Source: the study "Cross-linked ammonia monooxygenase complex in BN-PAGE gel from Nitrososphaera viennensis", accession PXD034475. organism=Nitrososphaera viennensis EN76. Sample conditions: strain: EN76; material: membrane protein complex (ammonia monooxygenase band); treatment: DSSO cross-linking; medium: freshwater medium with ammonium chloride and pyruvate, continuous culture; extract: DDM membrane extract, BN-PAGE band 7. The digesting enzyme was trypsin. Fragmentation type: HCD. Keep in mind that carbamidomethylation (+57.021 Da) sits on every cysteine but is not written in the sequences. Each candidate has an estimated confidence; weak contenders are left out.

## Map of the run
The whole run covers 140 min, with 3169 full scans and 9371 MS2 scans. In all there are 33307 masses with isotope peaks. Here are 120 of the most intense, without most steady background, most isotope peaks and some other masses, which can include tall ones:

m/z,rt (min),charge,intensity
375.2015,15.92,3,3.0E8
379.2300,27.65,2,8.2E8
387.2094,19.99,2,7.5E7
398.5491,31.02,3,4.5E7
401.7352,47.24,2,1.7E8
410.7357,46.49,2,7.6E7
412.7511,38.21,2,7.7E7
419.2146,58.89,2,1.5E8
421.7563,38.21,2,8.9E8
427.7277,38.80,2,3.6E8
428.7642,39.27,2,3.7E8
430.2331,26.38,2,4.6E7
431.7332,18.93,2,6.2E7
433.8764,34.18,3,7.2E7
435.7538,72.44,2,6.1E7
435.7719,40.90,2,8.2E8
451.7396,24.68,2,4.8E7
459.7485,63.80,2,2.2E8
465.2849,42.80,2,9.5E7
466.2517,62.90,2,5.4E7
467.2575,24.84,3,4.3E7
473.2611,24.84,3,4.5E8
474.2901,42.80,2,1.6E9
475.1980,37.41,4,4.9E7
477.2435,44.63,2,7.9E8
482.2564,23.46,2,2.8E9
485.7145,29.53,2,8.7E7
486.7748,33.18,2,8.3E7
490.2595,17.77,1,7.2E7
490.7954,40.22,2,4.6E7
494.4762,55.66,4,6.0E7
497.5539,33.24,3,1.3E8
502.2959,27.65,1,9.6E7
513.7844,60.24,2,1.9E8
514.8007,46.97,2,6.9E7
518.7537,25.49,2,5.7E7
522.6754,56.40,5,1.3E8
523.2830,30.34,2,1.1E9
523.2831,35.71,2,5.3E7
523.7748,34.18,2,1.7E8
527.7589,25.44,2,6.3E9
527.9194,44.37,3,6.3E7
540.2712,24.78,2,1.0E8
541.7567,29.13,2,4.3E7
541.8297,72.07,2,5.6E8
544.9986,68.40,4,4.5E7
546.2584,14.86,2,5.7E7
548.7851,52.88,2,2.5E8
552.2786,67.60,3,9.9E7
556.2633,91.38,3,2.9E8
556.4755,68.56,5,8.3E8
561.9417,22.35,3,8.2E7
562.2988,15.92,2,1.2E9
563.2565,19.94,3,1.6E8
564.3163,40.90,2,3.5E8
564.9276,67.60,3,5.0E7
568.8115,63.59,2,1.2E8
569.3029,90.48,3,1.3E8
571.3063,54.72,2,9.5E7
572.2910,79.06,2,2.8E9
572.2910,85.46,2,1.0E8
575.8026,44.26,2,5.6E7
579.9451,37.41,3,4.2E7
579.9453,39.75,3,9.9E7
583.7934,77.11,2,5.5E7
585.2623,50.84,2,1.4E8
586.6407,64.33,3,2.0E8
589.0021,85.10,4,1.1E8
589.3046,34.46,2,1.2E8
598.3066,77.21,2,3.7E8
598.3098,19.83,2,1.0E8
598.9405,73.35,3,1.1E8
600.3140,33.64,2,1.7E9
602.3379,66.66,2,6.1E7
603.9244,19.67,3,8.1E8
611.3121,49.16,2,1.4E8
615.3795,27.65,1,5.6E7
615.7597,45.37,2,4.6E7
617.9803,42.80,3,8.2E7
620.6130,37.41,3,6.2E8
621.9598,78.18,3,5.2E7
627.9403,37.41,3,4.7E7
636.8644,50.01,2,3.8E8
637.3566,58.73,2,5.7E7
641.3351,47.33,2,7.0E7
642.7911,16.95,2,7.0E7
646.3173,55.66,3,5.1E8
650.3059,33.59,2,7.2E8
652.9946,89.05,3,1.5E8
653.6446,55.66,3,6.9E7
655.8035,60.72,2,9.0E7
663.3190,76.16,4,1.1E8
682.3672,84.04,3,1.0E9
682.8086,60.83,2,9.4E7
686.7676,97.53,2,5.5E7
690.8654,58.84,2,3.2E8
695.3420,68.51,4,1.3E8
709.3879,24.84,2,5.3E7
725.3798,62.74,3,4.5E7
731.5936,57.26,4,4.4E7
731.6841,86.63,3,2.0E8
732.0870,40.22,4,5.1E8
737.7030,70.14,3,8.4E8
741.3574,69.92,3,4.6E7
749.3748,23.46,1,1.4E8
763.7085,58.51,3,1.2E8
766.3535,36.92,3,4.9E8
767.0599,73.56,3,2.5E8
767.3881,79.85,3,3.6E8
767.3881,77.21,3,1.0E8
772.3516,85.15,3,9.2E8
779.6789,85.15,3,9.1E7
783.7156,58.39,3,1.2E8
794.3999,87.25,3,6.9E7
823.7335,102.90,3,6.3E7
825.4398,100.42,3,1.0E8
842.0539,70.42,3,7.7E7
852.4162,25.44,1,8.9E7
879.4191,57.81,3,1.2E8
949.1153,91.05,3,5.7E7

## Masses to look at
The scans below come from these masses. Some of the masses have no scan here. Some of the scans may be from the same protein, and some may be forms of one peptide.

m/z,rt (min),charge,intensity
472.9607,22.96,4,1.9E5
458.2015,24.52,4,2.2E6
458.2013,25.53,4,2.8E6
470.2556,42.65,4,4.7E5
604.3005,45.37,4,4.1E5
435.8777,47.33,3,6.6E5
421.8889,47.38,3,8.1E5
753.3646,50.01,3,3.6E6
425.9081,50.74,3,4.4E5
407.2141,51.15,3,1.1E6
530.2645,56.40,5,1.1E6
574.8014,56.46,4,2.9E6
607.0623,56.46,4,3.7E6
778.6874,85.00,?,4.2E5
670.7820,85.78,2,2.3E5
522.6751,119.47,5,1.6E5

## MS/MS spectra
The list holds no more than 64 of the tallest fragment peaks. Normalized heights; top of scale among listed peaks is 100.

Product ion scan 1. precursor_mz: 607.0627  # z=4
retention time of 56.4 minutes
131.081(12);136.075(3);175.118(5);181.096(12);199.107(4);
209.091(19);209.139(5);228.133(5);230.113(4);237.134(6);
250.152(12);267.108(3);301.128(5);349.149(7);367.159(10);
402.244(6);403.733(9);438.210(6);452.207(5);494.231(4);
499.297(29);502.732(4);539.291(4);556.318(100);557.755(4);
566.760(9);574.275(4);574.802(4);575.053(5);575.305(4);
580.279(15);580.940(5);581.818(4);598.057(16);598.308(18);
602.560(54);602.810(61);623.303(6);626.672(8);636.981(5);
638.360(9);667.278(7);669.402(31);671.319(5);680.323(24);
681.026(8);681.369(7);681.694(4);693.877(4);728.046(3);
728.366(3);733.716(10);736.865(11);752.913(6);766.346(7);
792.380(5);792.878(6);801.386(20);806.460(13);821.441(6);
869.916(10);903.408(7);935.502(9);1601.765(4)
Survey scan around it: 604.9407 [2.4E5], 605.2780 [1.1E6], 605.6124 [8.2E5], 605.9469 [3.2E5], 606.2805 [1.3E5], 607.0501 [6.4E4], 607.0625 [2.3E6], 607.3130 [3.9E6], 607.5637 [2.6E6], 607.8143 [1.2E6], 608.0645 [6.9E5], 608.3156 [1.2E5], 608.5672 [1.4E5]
Explained peaks: 136.075 immonium Y, 175.118 y1, 199.107 a2, 209.091 b2-H2O, 209.139 int HV-CO, 228.133 int LN, 230.113 int TQ, 237.134 int HV, 250.152 y5^2, 267.108 int EH, 301.128 int YH, 367.159 b4-H2O, 402.244 y4, 403.733 y8^2, 452.207 b8-H2O^2, 494.231 int NIEH, 499.297 y5, 502.732 b9-H2O^2, 539.291 y6-NH3, 556.318 y6, 566.760 b10-H2O^2, 574.802 y21^4, 575.053 y21^4+i, 575.305 y21^4+2i, 581.818 y11^2, 602.560 prec-H2O^4, 602.810 prec-NH3^4, 623.303 b11-H2O^2, 626.672 y17^3, 638.360 y12^2, 667.278 b6-H2O, 669.402 y7, 680.323 b12-H2O^2, 681.026 y18^3, 693.877 y13-NH3^2, 733.716 y20^3, 736.865 b13-H2O^2, 752.913 y14^2, 766.346 b7-H2O, 801.386 b14-H2O^2, 806.460 y8, 821.441 y15^2, 869.916 b15-H2O^2, 903.408 b8-H2O, 935.502 y9, 1601.765 b14-H2O
Candidates:
  EPGTYHVHTQLNIEHIGPGLGR (confidence 99%)

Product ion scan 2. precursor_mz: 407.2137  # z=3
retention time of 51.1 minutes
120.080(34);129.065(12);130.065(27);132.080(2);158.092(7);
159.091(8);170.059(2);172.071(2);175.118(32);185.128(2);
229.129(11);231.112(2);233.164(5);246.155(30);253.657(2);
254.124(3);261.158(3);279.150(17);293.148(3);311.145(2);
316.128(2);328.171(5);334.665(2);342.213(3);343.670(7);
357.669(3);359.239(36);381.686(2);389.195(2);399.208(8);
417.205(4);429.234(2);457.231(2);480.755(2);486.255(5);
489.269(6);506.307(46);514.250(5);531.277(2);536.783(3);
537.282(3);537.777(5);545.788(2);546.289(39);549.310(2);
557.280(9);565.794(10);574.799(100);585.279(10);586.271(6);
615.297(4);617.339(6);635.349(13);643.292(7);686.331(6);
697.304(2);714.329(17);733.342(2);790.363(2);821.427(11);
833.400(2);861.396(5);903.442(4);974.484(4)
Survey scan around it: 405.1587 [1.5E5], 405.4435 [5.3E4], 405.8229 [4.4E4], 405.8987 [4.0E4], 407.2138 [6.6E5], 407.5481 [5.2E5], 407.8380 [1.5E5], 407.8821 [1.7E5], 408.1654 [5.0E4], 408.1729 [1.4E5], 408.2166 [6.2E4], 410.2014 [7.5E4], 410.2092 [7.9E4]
Explained peaks: 120.080 immonium F, 129.065 b2, 158.092 y1-NH3, 159.091 immonium W, 172.071 int GN, 175.118 y1, 185.128 int LA, 229.129 y2-NH3, 233.164 int FL-CO, 246.155 y2, 253.657 y4^2, 261.158 int FL, 293.148 b5^2, 316.128 int WE, 328.171 int GNR, 342.213 y3-NH3, 357.669 b6^2, 359.239 y3, 399.208 b4, 457.231 int NRW, 480.755 y7-NH3^2, 489.269 y7^2, 506.307 y4, 514.250 int GNRW, 537.282 y8-H2O^2, 537.777 y8-NH3^2, 546.289 y8^2, 565.794 y9-H2O^2, 574.799 y9^2, 586.271 int NRWE, 617.339 y5-H2O, 635.349 y5, 686.331 a6, 697.304 b6-NH3, 714.329 b6, 821.427 y6, 833.400 a7, 861.396 b7, 974.484 b8
Candidates:
  AGNRWEFLAR (confidence 99%)

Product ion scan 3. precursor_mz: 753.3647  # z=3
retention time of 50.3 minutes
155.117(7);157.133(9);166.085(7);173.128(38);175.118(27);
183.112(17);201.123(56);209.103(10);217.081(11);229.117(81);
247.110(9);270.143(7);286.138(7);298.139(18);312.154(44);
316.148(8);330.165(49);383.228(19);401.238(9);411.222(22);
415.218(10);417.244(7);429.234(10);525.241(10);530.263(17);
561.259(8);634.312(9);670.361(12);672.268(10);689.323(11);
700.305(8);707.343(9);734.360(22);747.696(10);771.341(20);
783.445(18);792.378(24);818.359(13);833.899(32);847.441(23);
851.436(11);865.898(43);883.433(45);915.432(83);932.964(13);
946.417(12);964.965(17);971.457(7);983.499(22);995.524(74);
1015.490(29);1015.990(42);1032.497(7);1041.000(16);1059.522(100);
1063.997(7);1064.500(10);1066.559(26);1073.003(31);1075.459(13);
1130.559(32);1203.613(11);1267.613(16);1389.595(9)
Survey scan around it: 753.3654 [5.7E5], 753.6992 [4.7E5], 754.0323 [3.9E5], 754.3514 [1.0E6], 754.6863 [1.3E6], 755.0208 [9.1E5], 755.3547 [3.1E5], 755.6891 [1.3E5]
Explained peaks: 175.118 y1, 201.123 a2, 209.103 int HA, 217.081 int DT, 229.117 b2, 247.110 int VM(+15.99), 286.138 int DIG, 298.139 int DTV-H2O, 312.154 b3-H2O, 316.148 int DTV, 330.165 b3, 401.238 a4, 411.222 b4-H2O, 415.218 int DTVV, 429.234 b4, 530.263 y9^2, 634.312 y11^2, 670.361 y6-CH4SO, 734.360 y6, 747.696 prec-NH3^3, 783.445 y7-CH4SO, 792.378 y14^2, 833.899 y15-CH4SO^2, 847.441 y7, 865.898 y15^2, 883.433 y16-CH4SO^2, 915.432 y16^2, 932.964 y17-CH4SO^2, 964.965 y17^2, 995.524 y9-CH4SO, 1015.490 y18^2, 1015.990 y18^2+i, 1041.000 y19-CH4SO^2, 1059.522 y9, 1063.997 y19-H2O^2, 1064.500 y19-H2O^2+i, 1066.559 y10-CH4SO, 1073.003 y19^2, 1130.559 y10, 1203.613 y11-CH4SO, 1267.613 y11
Candidates:
  IDTVVM(+15.99)STQHAPDIGM(+15.99)NQLR (confidence 99%)
Probable second peptide in the scan: IATSSGEILGEQEQEQEQER, charge 3, m/z 754.35; its peaks: 561.259 y4, 689.323 y5, 818.359 y6, 946.417 y7, 1075.459 y8

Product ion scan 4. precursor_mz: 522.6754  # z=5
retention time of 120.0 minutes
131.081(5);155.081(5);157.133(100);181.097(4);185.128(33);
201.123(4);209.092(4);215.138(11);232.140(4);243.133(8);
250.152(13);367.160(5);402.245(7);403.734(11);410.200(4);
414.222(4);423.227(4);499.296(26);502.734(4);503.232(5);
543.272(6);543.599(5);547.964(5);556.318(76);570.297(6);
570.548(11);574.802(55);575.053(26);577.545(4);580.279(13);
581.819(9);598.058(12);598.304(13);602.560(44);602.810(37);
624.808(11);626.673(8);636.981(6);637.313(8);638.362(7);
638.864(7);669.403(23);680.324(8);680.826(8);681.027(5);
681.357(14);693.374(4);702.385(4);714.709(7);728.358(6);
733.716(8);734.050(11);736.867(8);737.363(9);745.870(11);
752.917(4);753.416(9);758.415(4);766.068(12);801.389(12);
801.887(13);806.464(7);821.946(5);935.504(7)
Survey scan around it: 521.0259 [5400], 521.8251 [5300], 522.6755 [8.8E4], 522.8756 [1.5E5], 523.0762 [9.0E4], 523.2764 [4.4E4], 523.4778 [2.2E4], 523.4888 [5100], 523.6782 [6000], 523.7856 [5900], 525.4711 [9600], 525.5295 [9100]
Relative to scan 1, the neutral mass is about 184.12 Da heavier. Shared peaks include scan 1's y8^2, y9, y11^2, y12^2, y14^2, y17^3, y18^3 and y20^3.
Explained peaks: 155.081 int PG, 157.133 a2, 185.128 b2, 215.138 int LE-CO, 232.140 y2, 243.133 int LE, 250.152 y5^2, 402.245 y4, 403.734 y8^2, 499.296 y5, 547.964 y15^3, 556.318 y6, 581.819 y11^2, 626.673 y17^3, 638.362 y12^2, 638.864 y12^2+i, 669.403 y7, 681.027 y18^3, 702.385 y13^2, 714.709 y19^3, 733.716 y20^3, 734.050 y20^3+i, 752.917 y14^2, 766.068 y21^3, 806.464 y8, 935.504 y9
Candidates:
  ALEPGTYHVHTQLNIEHIGPGLGR (confidence 99%)

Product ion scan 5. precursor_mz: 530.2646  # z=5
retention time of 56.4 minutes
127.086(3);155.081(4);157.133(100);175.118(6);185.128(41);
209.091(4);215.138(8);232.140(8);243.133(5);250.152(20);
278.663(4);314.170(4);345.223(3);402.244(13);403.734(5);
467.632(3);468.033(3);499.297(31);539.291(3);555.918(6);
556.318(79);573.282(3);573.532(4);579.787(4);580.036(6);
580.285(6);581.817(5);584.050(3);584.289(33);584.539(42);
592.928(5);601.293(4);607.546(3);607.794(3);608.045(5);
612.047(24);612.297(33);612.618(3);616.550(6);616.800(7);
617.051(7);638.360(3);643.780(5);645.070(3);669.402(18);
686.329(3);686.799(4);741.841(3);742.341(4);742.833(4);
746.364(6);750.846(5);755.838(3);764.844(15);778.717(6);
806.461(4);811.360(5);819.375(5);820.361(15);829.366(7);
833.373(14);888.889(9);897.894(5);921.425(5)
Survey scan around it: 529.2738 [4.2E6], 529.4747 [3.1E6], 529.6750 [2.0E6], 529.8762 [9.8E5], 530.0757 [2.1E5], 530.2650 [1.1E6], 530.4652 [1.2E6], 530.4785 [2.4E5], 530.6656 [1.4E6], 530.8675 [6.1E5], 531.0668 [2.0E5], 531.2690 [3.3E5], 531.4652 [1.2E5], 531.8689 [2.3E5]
Explained peaks: none
Candidates: no confident match

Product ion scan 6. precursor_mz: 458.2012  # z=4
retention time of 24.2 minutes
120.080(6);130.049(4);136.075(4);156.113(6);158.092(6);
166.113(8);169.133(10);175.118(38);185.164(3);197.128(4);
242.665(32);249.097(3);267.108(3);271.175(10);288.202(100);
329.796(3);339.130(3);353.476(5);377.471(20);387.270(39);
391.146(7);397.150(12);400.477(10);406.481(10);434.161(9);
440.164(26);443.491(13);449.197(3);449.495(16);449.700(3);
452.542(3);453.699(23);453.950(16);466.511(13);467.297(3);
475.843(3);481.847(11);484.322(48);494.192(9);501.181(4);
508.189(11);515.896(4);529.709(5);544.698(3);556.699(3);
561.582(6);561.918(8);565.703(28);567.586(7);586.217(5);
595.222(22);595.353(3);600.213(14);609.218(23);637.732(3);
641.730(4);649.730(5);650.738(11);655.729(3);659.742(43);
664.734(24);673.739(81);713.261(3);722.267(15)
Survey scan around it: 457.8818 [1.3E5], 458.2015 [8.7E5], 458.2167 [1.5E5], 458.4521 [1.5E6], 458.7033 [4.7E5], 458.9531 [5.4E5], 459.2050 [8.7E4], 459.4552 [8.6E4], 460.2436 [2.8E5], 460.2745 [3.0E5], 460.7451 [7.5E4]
Explained peaks: 158.092 y1-NH3, 169.133 int PV-CO, 175.118 y1, 197.128 int PV, 242.665 y4^2, 249.097 int HE-H2O, 267.108 int HE, 271.175 y2-NH3, 288.202 y2, 339.130 b8^3, 377.471 b9^3, 387.270 y3, 406.481 b10^3, 449.495 b11^3, 453.699 prec-H2O^4, 453.950 prec-NH3^4, 467.297 y4-NH3, 481.847 b12^3, 484.322 y4, 508.189 b8^2, 556.699 b9-H2O^2, 565.703 b9^2, 595.353 y5-H2O, 600.213 b10-H2O^2, 609.218 b10^2, 664.734 b11-H2O^2, 673.739 b11^2, 713.261 b12-H2O^2, 722.267 b12^2
Candidates:
  (-17.03)-QM(+15.99)SHEHEHDSEPVLR (confidence 98%)

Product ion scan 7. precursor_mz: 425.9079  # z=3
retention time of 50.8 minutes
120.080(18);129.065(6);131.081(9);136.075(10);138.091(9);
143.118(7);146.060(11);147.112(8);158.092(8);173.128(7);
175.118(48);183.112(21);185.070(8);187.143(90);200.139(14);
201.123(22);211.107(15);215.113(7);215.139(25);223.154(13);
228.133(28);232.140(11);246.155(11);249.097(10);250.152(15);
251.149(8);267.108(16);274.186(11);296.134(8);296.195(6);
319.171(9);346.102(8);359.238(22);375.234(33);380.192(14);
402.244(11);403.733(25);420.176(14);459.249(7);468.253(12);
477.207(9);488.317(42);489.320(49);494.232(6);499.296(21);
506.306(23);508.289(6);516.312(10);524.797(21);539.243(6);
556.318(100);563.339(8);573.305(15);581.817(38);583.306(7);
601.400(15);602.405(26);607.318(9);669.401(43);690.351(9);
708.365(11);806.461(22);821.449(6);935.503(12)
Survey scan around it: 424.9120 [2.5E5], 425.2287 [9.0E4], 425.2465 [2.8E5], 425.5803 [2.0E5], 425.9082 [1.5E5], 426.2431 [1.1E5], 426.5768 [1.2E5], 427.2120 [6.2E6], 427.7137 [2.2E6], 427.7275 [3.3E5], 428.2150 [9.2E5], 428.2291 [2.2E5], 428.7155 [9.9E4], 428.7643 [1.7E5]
Compared with scan 1, the neutral mass is about 1149.52 Da lighter. The peaks in common include that scan's y5, y5^2, y6, y7, y8, y8^2, y9 and y11^2.
Explained peaks: 158.092 y1-NH3, 175.118 y1, 200.139 a2, 211.107 b2-NH3, 215.113 y2-NH3, 223.154 int HI-CO, 228.133 b2, 232.140 y2, 249.097 int EH-H2O, 250.152 y5^2, 251.149 int HI, 267.108 int EH, 380.192 int IEH, 402.244 y4, 403.733 y8^2, 459.249 y9-H2O^2, 468.253 y9^2, 494.232 int NIEH, 499.296 y5, 524.797 y10^2, 556.318 y6, 573.305 y11-NH3^2, 581.817 y11^2, 607.318 b5, 669.401 y7, 806.461 y8, 935.503 y9
Candidates:
  LNIEHIGPGLGR (confidence 99%)

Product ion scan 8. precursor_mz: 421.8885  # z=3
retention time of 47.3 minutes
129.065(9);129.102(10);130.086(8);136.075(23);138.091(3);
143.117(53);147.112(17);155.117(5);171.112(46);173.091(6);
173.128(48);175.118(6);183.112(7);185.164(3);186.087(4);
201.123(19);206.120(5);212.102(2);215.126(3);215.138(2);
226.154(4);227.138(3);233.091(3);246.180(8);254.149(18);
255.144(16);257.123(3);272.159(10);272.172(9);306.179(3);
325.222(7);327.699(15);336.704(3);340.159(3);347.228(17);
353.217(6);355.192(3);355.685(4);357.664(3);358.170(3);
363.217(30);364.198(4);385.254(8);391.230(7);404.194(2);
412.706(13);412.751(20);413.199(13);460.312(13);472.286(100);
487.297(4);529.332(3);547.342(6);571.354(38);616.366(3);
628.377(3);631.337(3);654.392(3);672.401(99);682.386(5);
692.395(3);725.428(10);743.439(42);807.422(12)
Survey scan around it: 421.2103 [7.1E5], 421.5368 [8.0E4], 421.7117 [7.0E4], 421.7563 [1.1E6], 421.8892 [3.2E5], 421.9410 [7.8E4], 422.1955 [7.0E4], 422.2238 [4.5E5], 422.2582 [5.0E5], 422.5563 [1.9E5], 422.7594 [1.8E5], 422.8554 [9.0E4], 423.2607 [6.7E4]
Explained peaks: 129.065 b2, 129.102 y1-H2O, 130.086 y1-NH3, 136.075 immonium Y, 147.112 y1, 246.180 y2, 257.123 b3, 340.159 b4-H2O, 347.228 y3, 358.170 b4, 460.312 y4, 529.332 y5-H2O, 547.342 y5, 692.395 y6-H2O, 807.422 y7
Candidates:
  AGQTVD(-18.01)YSITVK (confidence 35%)

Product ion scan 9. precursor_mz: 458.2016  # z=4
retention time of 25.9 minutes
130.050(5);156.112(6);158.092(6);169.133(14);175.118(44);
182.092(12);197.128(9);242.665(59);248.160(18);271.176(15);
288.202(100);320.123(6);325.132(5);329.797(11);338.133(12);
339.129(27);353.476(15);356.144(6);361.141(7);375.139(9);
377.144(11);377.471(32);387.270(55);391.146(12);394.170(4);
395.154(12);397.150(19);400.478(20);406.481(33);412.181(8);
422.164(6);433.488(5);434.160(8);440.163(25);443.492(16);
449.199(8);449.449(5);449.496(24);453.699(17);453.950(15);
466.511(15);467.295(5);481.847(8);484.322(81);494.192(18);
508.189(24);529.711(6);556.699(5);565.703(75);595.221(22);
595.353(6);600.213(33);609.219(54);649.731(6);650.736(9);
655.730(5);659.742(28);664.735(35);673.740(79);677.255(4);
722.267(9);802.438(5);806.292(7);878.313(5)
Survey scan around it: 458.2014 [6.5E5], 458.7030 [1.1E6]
Same precursor as scan 6, but 2 min later. Shared peaks include that scan's b11^3, b12^2, b12^3, y1, y2, y3, y4 and y4^2.
Explained peaks: 158.092 y1-NH3, 169.133 int PV-CO, 175.118 y1, 197.128 int PV, 242.665 y4^2, 271.176 y2-NH3, 288.202 y2, 339.129 b8^3, 375.139 b6^2, 377.471 b9^3, 387.270 y3, 406.481 b10^3, 449.496 b11^3, 453.699 prec-H2O^4, 453.950 prec-NH3^4, 467.295 y4-NH3, 481.847 b12^3, 484.322 y4, 508.189 b8^2, 556.699 b9-H2O^2, 565.703 b9^2, 595.353 y5-H2O, 600.213 b10-H2O^2, 609.219 b10^2, 664.735 b11-H2O^2, 673.740 b11^2, 722.267 b12^2, 878.313 b7
Candidates:
  (-17.03)-QM(+15.99)SHEHEHDSEPVLR (confidence 99%)

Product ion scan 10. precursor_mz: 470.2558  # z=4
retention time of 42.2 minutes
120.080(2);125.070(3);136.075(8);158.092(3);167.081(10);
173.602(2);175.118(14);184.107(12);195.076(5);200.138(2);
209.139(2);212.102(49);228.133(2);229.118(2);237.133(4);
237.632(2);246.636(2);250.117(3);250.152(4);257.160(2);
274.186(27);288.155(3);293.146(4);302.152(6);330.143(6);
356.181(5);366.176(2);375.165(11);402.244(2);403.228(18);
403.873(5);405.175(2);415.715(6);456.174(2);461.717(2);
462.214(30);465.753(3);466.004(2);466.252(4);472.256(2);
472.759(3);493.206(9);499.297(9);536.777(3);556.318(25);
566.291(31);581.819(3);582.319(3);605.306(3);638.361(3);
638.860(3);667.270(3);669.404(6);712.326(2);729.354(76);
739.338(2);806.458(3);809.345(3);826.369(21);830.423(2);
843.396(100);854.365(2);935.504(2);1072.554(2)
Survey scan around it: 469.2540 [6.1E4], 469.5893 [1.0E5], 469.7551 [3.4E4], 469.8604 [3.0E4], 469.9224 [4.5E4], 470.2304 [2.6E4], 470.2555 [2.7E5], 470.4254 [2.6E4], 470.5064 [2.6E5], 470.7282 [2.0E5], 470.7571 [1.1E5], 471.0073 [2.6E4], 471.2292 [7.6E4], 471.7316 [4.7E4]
Against scan 1, the neutral mass is about 547.23 Da lighter. Recurring here: scan 1's y5, y5^2, y6, y7, y8, y9, y11^2 and y12^2.
Explained peaks: 158.092 y1-NH3, 175.118 y1, 209.139 a2, 212.102 int GPG, 228.133 int GLG, 229.118 b4-H2O^2, 237.133 b2, 250.152 y5^2, 293.146 b5-H2O^2, 302.152 b5^2, 356.181 b3-H2O, 402.244 y4, 403.873 b10^3, 415.715 b7^2, 465.753 prec-H2O^4, 466.004 prec-NH3^4, 466.252 prec-NH3^4+i, 472.256 b8^2, 472.759 b8^2+i, 499.297 y5, 536.777 b9^2, 556.318 y6, 581.819 y11^2, 582.319 y11^2+i, 605.306 b10^2, 638.361 y12^2, 638.860 y12^2+i, 669.404 y7, 806.458 y8, 830.423 b7, 935.504 y9, 1072.554 b9
Candidates:
  HVHTQLNIEHIGPGLGR (confidence 99%)

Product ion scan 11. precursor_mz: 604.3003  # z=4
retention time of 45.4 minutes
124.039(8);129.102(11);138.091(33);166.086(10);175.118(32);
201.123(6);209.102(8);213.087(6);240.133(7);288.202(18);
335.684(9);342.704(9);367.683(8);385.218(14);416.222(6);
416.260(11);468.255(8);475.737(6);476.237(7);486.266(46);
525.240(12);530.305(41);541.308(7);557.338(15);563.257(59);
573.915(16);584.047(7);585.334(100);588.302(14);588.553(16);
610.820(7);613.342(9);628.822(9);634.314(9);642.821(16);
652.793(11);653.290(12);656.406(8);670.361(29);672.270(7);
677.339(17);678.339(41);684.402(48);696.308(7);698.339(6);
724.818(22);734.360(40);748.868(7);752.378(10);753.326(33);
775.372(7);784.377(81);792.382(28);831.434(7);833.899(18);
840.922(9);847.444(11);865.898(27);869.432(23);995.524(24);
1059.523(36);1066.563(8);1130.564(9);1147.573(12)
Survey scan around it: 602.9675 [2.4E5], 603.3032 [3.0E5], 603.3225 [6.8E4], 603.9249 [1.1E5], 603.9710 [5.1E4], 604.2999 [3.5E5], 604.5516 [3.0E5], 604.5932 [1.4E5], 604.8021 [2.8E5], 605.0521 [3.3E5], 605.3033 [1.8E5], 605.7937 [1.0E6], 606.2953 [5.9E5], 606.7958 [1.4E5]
Relative to scan 3, the neutral mass is about 156.10 Da heavier. The peaks in common include that scan's y1, y6, y7, y9, y10, y11^2, y14^2 and y15^2. Shifted by that mass: that scan's b2 to 385.218 (b3 here), b3 to 486.266 (b4 here), b4 to 585.334 (b5 here).
Explained peaks: 175.118 y1, 201.123 int TV, 209.102 int HA, 213.087 int PD, 288.202 y2, 335.684 y6-CH4SO^2, 342.704 b6^2, 367.683 y6^2, 385.218 b3, 416.222 b7^2, 416.260 y3, 468.255 b4-H2O, 486.266 b4, 530.305 y4, 557.338 a5, 585.334 b5, 588.302 prec-CH4SO^4, 588.553 prec-CH4SO^4+i, 613.342 y5-CH4SO, 634.314 y11^2, 642.821 b11^2, 656.406 a6, 670.361 y6-CH4SO, 677.339 y5, 678.339 b12^2, 684.402 b6, 698.339 y12^2, 734.360 y6, 748.868 y13^2, 775.372 b14-H2O^2, 784.377 b14^2, 792.382 y14^2, 831.434 b7, 833.899 y15-CH4SO^2, 840.922 b15^2, 847.444 y7, 865.898 y15^2, 869.432 b16^2, 995.524 y9-CH4SO, 1059.523 y9, 1066.563 y10-CH4SO, 1130.564 y10, 1147.573 b10
Candidates:
  RIDTVVM(+15.99)STQHAPDIGM(+15.99)NQLR (confidence 99%)

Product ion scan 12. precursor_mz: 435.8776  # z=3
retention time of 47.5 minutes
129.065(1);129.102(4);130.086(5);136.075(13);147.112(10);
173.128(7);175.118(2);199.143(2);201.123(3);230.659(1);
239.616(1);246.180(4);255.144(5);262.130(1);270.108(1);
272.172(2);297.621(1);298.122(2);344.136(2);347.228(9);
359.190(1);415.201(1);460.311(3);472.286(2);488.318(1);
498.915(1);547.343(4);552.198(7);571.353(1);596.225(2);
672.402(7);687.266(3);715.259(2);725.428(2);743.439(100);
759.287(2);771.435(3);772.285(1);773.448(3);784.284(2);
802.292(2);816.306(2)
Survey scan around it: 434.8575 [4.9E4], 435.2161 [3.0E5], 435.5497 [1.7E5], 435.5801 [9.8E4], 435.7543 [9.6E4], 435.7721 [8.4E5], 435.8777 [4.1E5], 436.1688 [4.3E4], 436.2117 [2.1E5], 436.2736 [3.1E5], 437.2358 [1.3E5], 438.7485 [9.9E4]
Explained peaks: 129.065 b2, 129.102 y1-H2O, 130.086 y1-NH3, 136.075 immonium Y, 147.112 y1, 230.659 y4^2, 246.180 y2, 347.228 y3, 460.311 y4, 547.343 y5, 596.225 b6, 759.287 b7
Candidates:
  AGQTVDYSITVK with an aluminium ion in place of three protons (+23.958 Da) (unlocalised) (confidence 90%)

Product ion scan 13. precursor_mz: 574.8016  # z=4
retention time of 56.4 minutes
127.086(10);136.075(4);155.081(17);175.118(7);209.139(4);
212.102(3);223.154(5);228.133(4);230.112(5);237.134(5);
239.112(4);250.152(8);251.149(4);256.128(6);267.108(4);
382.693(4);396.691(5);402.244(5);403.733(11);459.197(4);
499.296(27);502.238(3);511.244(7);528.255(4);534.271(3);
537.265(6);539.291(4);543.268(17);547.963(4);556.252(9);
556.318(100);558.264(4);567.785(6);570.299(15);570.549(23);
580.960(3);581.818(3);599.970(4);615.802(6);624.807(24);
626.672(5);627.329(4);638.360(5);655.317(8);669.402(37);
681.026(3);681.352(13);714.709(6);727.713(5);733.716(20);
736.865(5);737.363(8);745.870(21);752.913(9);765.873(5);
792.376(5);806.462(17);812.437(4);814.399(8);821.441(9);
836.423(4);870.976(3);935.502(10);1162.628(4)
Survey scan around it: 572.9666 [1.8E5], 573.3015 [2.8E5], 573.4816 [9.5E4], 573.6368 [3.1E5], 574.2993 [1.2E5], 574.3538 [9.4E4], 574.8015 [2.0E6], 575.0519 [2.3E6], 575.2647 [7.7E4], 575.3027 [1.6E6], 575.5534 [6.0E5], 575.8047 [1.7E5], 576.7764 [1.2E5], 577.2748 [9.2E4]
Against scan 1, this peptide measures about 129.04 Da lighter. The two peak together, so the shorter may have broken off the longer in the ion source. The peaks in common include that scan's y9, y11^2, y12^2, y14^2, y15^2, y17^3, y18^3 and y20^3.
Explained peaks: 127.086 a2, 136.075 immonium Y, 155.081 b2, 175.118 y1, 209.139 int HV-CO, 212.102 int GPG, 223.154 int HI-CO, 228.133 a3, 230.112 int TQ, 237.134 int HV, 239.112 int HT, 250.152 y5^2, 251.149 int HI, 256.128 b3, 267.108 int EH, 396.691 b7^2, 402.244 y4, 403.733 y8^2, 459.197 int GTYH, 499.296 y5, 502.238 b9-H2O^2, 511.244 b9^2, 528.255 a5, 539.291 y6-NH3, 543.268 b14^3, 547.963 y15^3, 556.252 b5, 556.318 y6, 567.785 b10^2, 570.299 prec-H2O^4, 570.549 prec-NH3^4, 580.960 b15^3, 581.818 y11^2, 599.970 b16^3, 615.802 b11-H2O^2, 624.807 b11^2, 626.672 y17^3, 638.360 y12^2, 655.317 b6, 669.402 y7, 681.026 y18^3, 681.352 b12^2, 714.709 y19^3, 733.716 y20^3, 736.865 b13-H2O^2, 737.363 b13-NH3^2, 745.870 b13^2, 752.913 y14^2, 792.376 b7, 806.462 y8, 812.437 y15-H2O^2, 814.399 b14^2, 821.441 y15^2, 870.976 y16^2, 935.502 y9, 1162.628 y11
Candidates:
  PGTYHVHTQLNIEHIGPGLGR (confidence 99%)

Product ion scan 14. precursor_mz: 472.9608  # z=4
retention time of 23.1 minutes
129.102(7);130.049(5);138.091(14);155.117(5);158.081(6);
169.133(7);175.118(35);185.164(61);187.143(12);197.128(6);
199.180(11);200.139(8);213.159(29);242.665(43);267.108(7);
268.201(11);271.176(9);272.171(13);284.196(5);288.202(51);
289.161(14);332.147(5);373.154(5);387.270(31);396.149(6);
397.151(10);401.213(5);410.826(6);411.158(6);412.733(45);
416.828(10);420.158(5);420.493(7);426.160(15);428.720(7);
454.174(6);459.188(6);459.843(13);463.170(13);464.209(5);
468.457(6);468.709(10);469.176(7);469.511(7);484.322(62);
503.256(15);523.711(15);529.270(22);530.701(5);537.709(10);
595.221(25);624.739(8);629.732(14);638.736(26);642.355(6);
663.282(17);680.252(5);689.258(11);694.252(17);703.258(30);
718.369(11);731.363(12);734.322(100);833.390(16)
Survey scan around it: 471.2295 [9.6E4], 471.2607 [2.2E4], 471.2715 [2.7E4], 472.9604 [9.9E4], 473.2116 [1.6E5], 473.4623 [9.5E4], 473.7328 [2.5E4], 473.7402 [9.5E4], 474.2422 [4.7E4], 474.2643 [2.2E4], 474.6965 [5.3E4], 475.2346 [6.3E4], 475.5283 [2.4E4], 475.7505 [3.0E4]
Relative to scan 9, this peptide measures about 59.04 Da heavier. Recurring here: scan 9's y1, y2, y3, y4 and y4^2. Moved by the same mass, divided by the ion's charge: that scan's b8^2 to 537.709, b9^2 to 595.221, b9^3 to 397.151, b10^2 to 638.736, b10^3 to 426.160.
Explained peaks: 169.133 int PV-CO, 175.118 y1, 185.164 int VL-CO, 197.128 int PV, 213.159 int VL, 242.665 y4^2, 267.108 int HE, 271.176 y2-NH3, 288.202 y2, 387.270 y3, 396.149 b6-NH3^2, 397.151 b9^3, 426.160 b10^3, 468.457 prec-H2O^4, 468.709 prec-NH3^4, 469.176 b7^2, 484.322 y4, 537.709 b8^2, 595.221 b9^2, 629.732 b10-H2O^2, 638.736 b10^2, 694.252 b11-H2O^2, 703.258 b11^2, 734.322 y12-NH3^2
Candidates:
  (+42.01)-QM(+15.99)SHEHEHDSEPVLR (confidence 99%)

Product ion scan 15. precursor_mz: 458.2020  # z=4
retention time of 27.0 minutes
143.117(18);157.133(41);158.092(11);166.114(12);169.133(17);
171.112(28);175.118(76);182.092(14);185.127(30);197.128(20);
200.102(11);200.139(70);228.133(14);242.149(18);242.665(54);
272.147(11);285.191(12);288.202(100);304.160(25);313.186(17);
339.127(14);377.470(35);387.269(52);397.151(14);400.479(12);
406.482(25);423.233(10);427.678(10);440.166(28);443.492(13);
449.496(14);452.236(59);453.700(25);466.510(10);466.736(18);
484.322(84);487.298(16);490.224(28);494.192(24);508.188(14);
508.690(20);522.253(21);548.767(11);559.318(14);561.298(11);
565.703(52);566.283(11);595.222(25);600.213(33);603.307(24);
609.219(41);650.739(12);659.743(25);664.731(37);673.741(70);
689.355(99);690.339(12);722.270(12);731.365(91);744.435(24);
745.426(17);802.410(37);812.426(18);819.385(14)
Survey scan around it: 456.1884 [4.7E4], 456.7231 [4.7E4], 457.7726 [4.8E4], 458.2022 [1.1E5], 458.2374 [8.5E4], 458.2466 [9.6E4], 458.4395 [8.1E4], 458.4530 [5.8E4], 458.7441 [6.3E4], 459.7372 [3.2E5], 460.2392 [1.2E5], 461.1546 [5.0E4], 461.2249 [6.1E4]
Explained peaks: 158.092 y1-NH3, 169.133 int PV-CO, 175.118 y1, 197.128 int PV, 242.665 y4^2, 288.202 y2, 339.127 b8^3, 377.470 b9^3, 387.269 y3, 406.482 b10^3, 449.496 b11^3, 453.700 prec-H2O^4, 484.322 y4, 508.188 b8^2, 565.703 b9^2, 600.213 b10-H2O^2, 609.219 b10^2, 664.731 b11-H2O^2, 673.741 b11^2, 722.270 b12^2
Candidates:
  Q(-17.03)M(+15.99)SHEHEHDSEPVLR (confidence 30%)

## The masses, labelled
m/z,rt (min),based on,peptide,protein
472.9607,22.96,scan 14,(+42.01)-QM(+15.99)SHEHEHDSEPVLR,Putative blue (Type 1) copper domain protein (A0A060HVG4)
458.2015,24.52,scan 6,(-17.03)-QM(+15.99)SHEHEHDSEPVLR,Putative blue (Type 1) copper domain protein (A0A060HVG4)
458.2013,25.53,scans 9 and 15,(-17.03)-QM(+15.99)SHEHEHDSEPVLR,Putative blue (Type 1) copper domain protein (A0A060HVG4)
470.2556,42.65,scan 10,HVHTQLNIEHIGPGLGR,amoB
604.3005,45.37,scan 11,RIDTVVM(+15.99)STQHAPDIGM(+15.99)NQLR,metK
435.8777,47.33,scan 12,AGQTVDYSITVK with an aluminium ion in place of three protons (+23.958 Da) (unlocalised),amoB
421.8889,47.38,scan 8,AGQTVD(-18.01)YSITVK (only a guess),"amoB, if the peptide is right"
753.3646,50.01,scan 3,IDTVVM(+15.99)STQHAPDIGM(+15.99)NQLR,metK
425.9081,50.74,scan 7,LNIEHIGPGLGR,amoB
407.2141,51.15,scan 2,AGNRWEFLAR,amoB
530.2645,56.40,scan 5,unknown,-
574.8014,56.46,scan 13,PGTYHVHTQLNIEHIGPGLGR,amoB
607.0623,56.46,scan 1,EPGTYHVHTQLNIEHIGPGLGR,amoB
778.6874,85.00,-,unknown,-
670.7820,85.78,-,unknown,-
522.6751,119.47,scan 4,ALEPGTYHVHTQLNIEHIGPGLGR,amoB

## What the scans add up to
- Scans 1, 2, 4, 7, 10, 12 and 13: 7 peptides of Ammonia monooxygenase subunit B (amoB, A0A060HVN7). These scans cover residues 87-96 and 107-142 of its 185 residues. Scan 8 may belong here too.
- Scans 3 and 11: 2 peptides of Methionine adenosyltransferase (metK, A0A060HM19). These scans cover residues 181-201 of its 380 residues.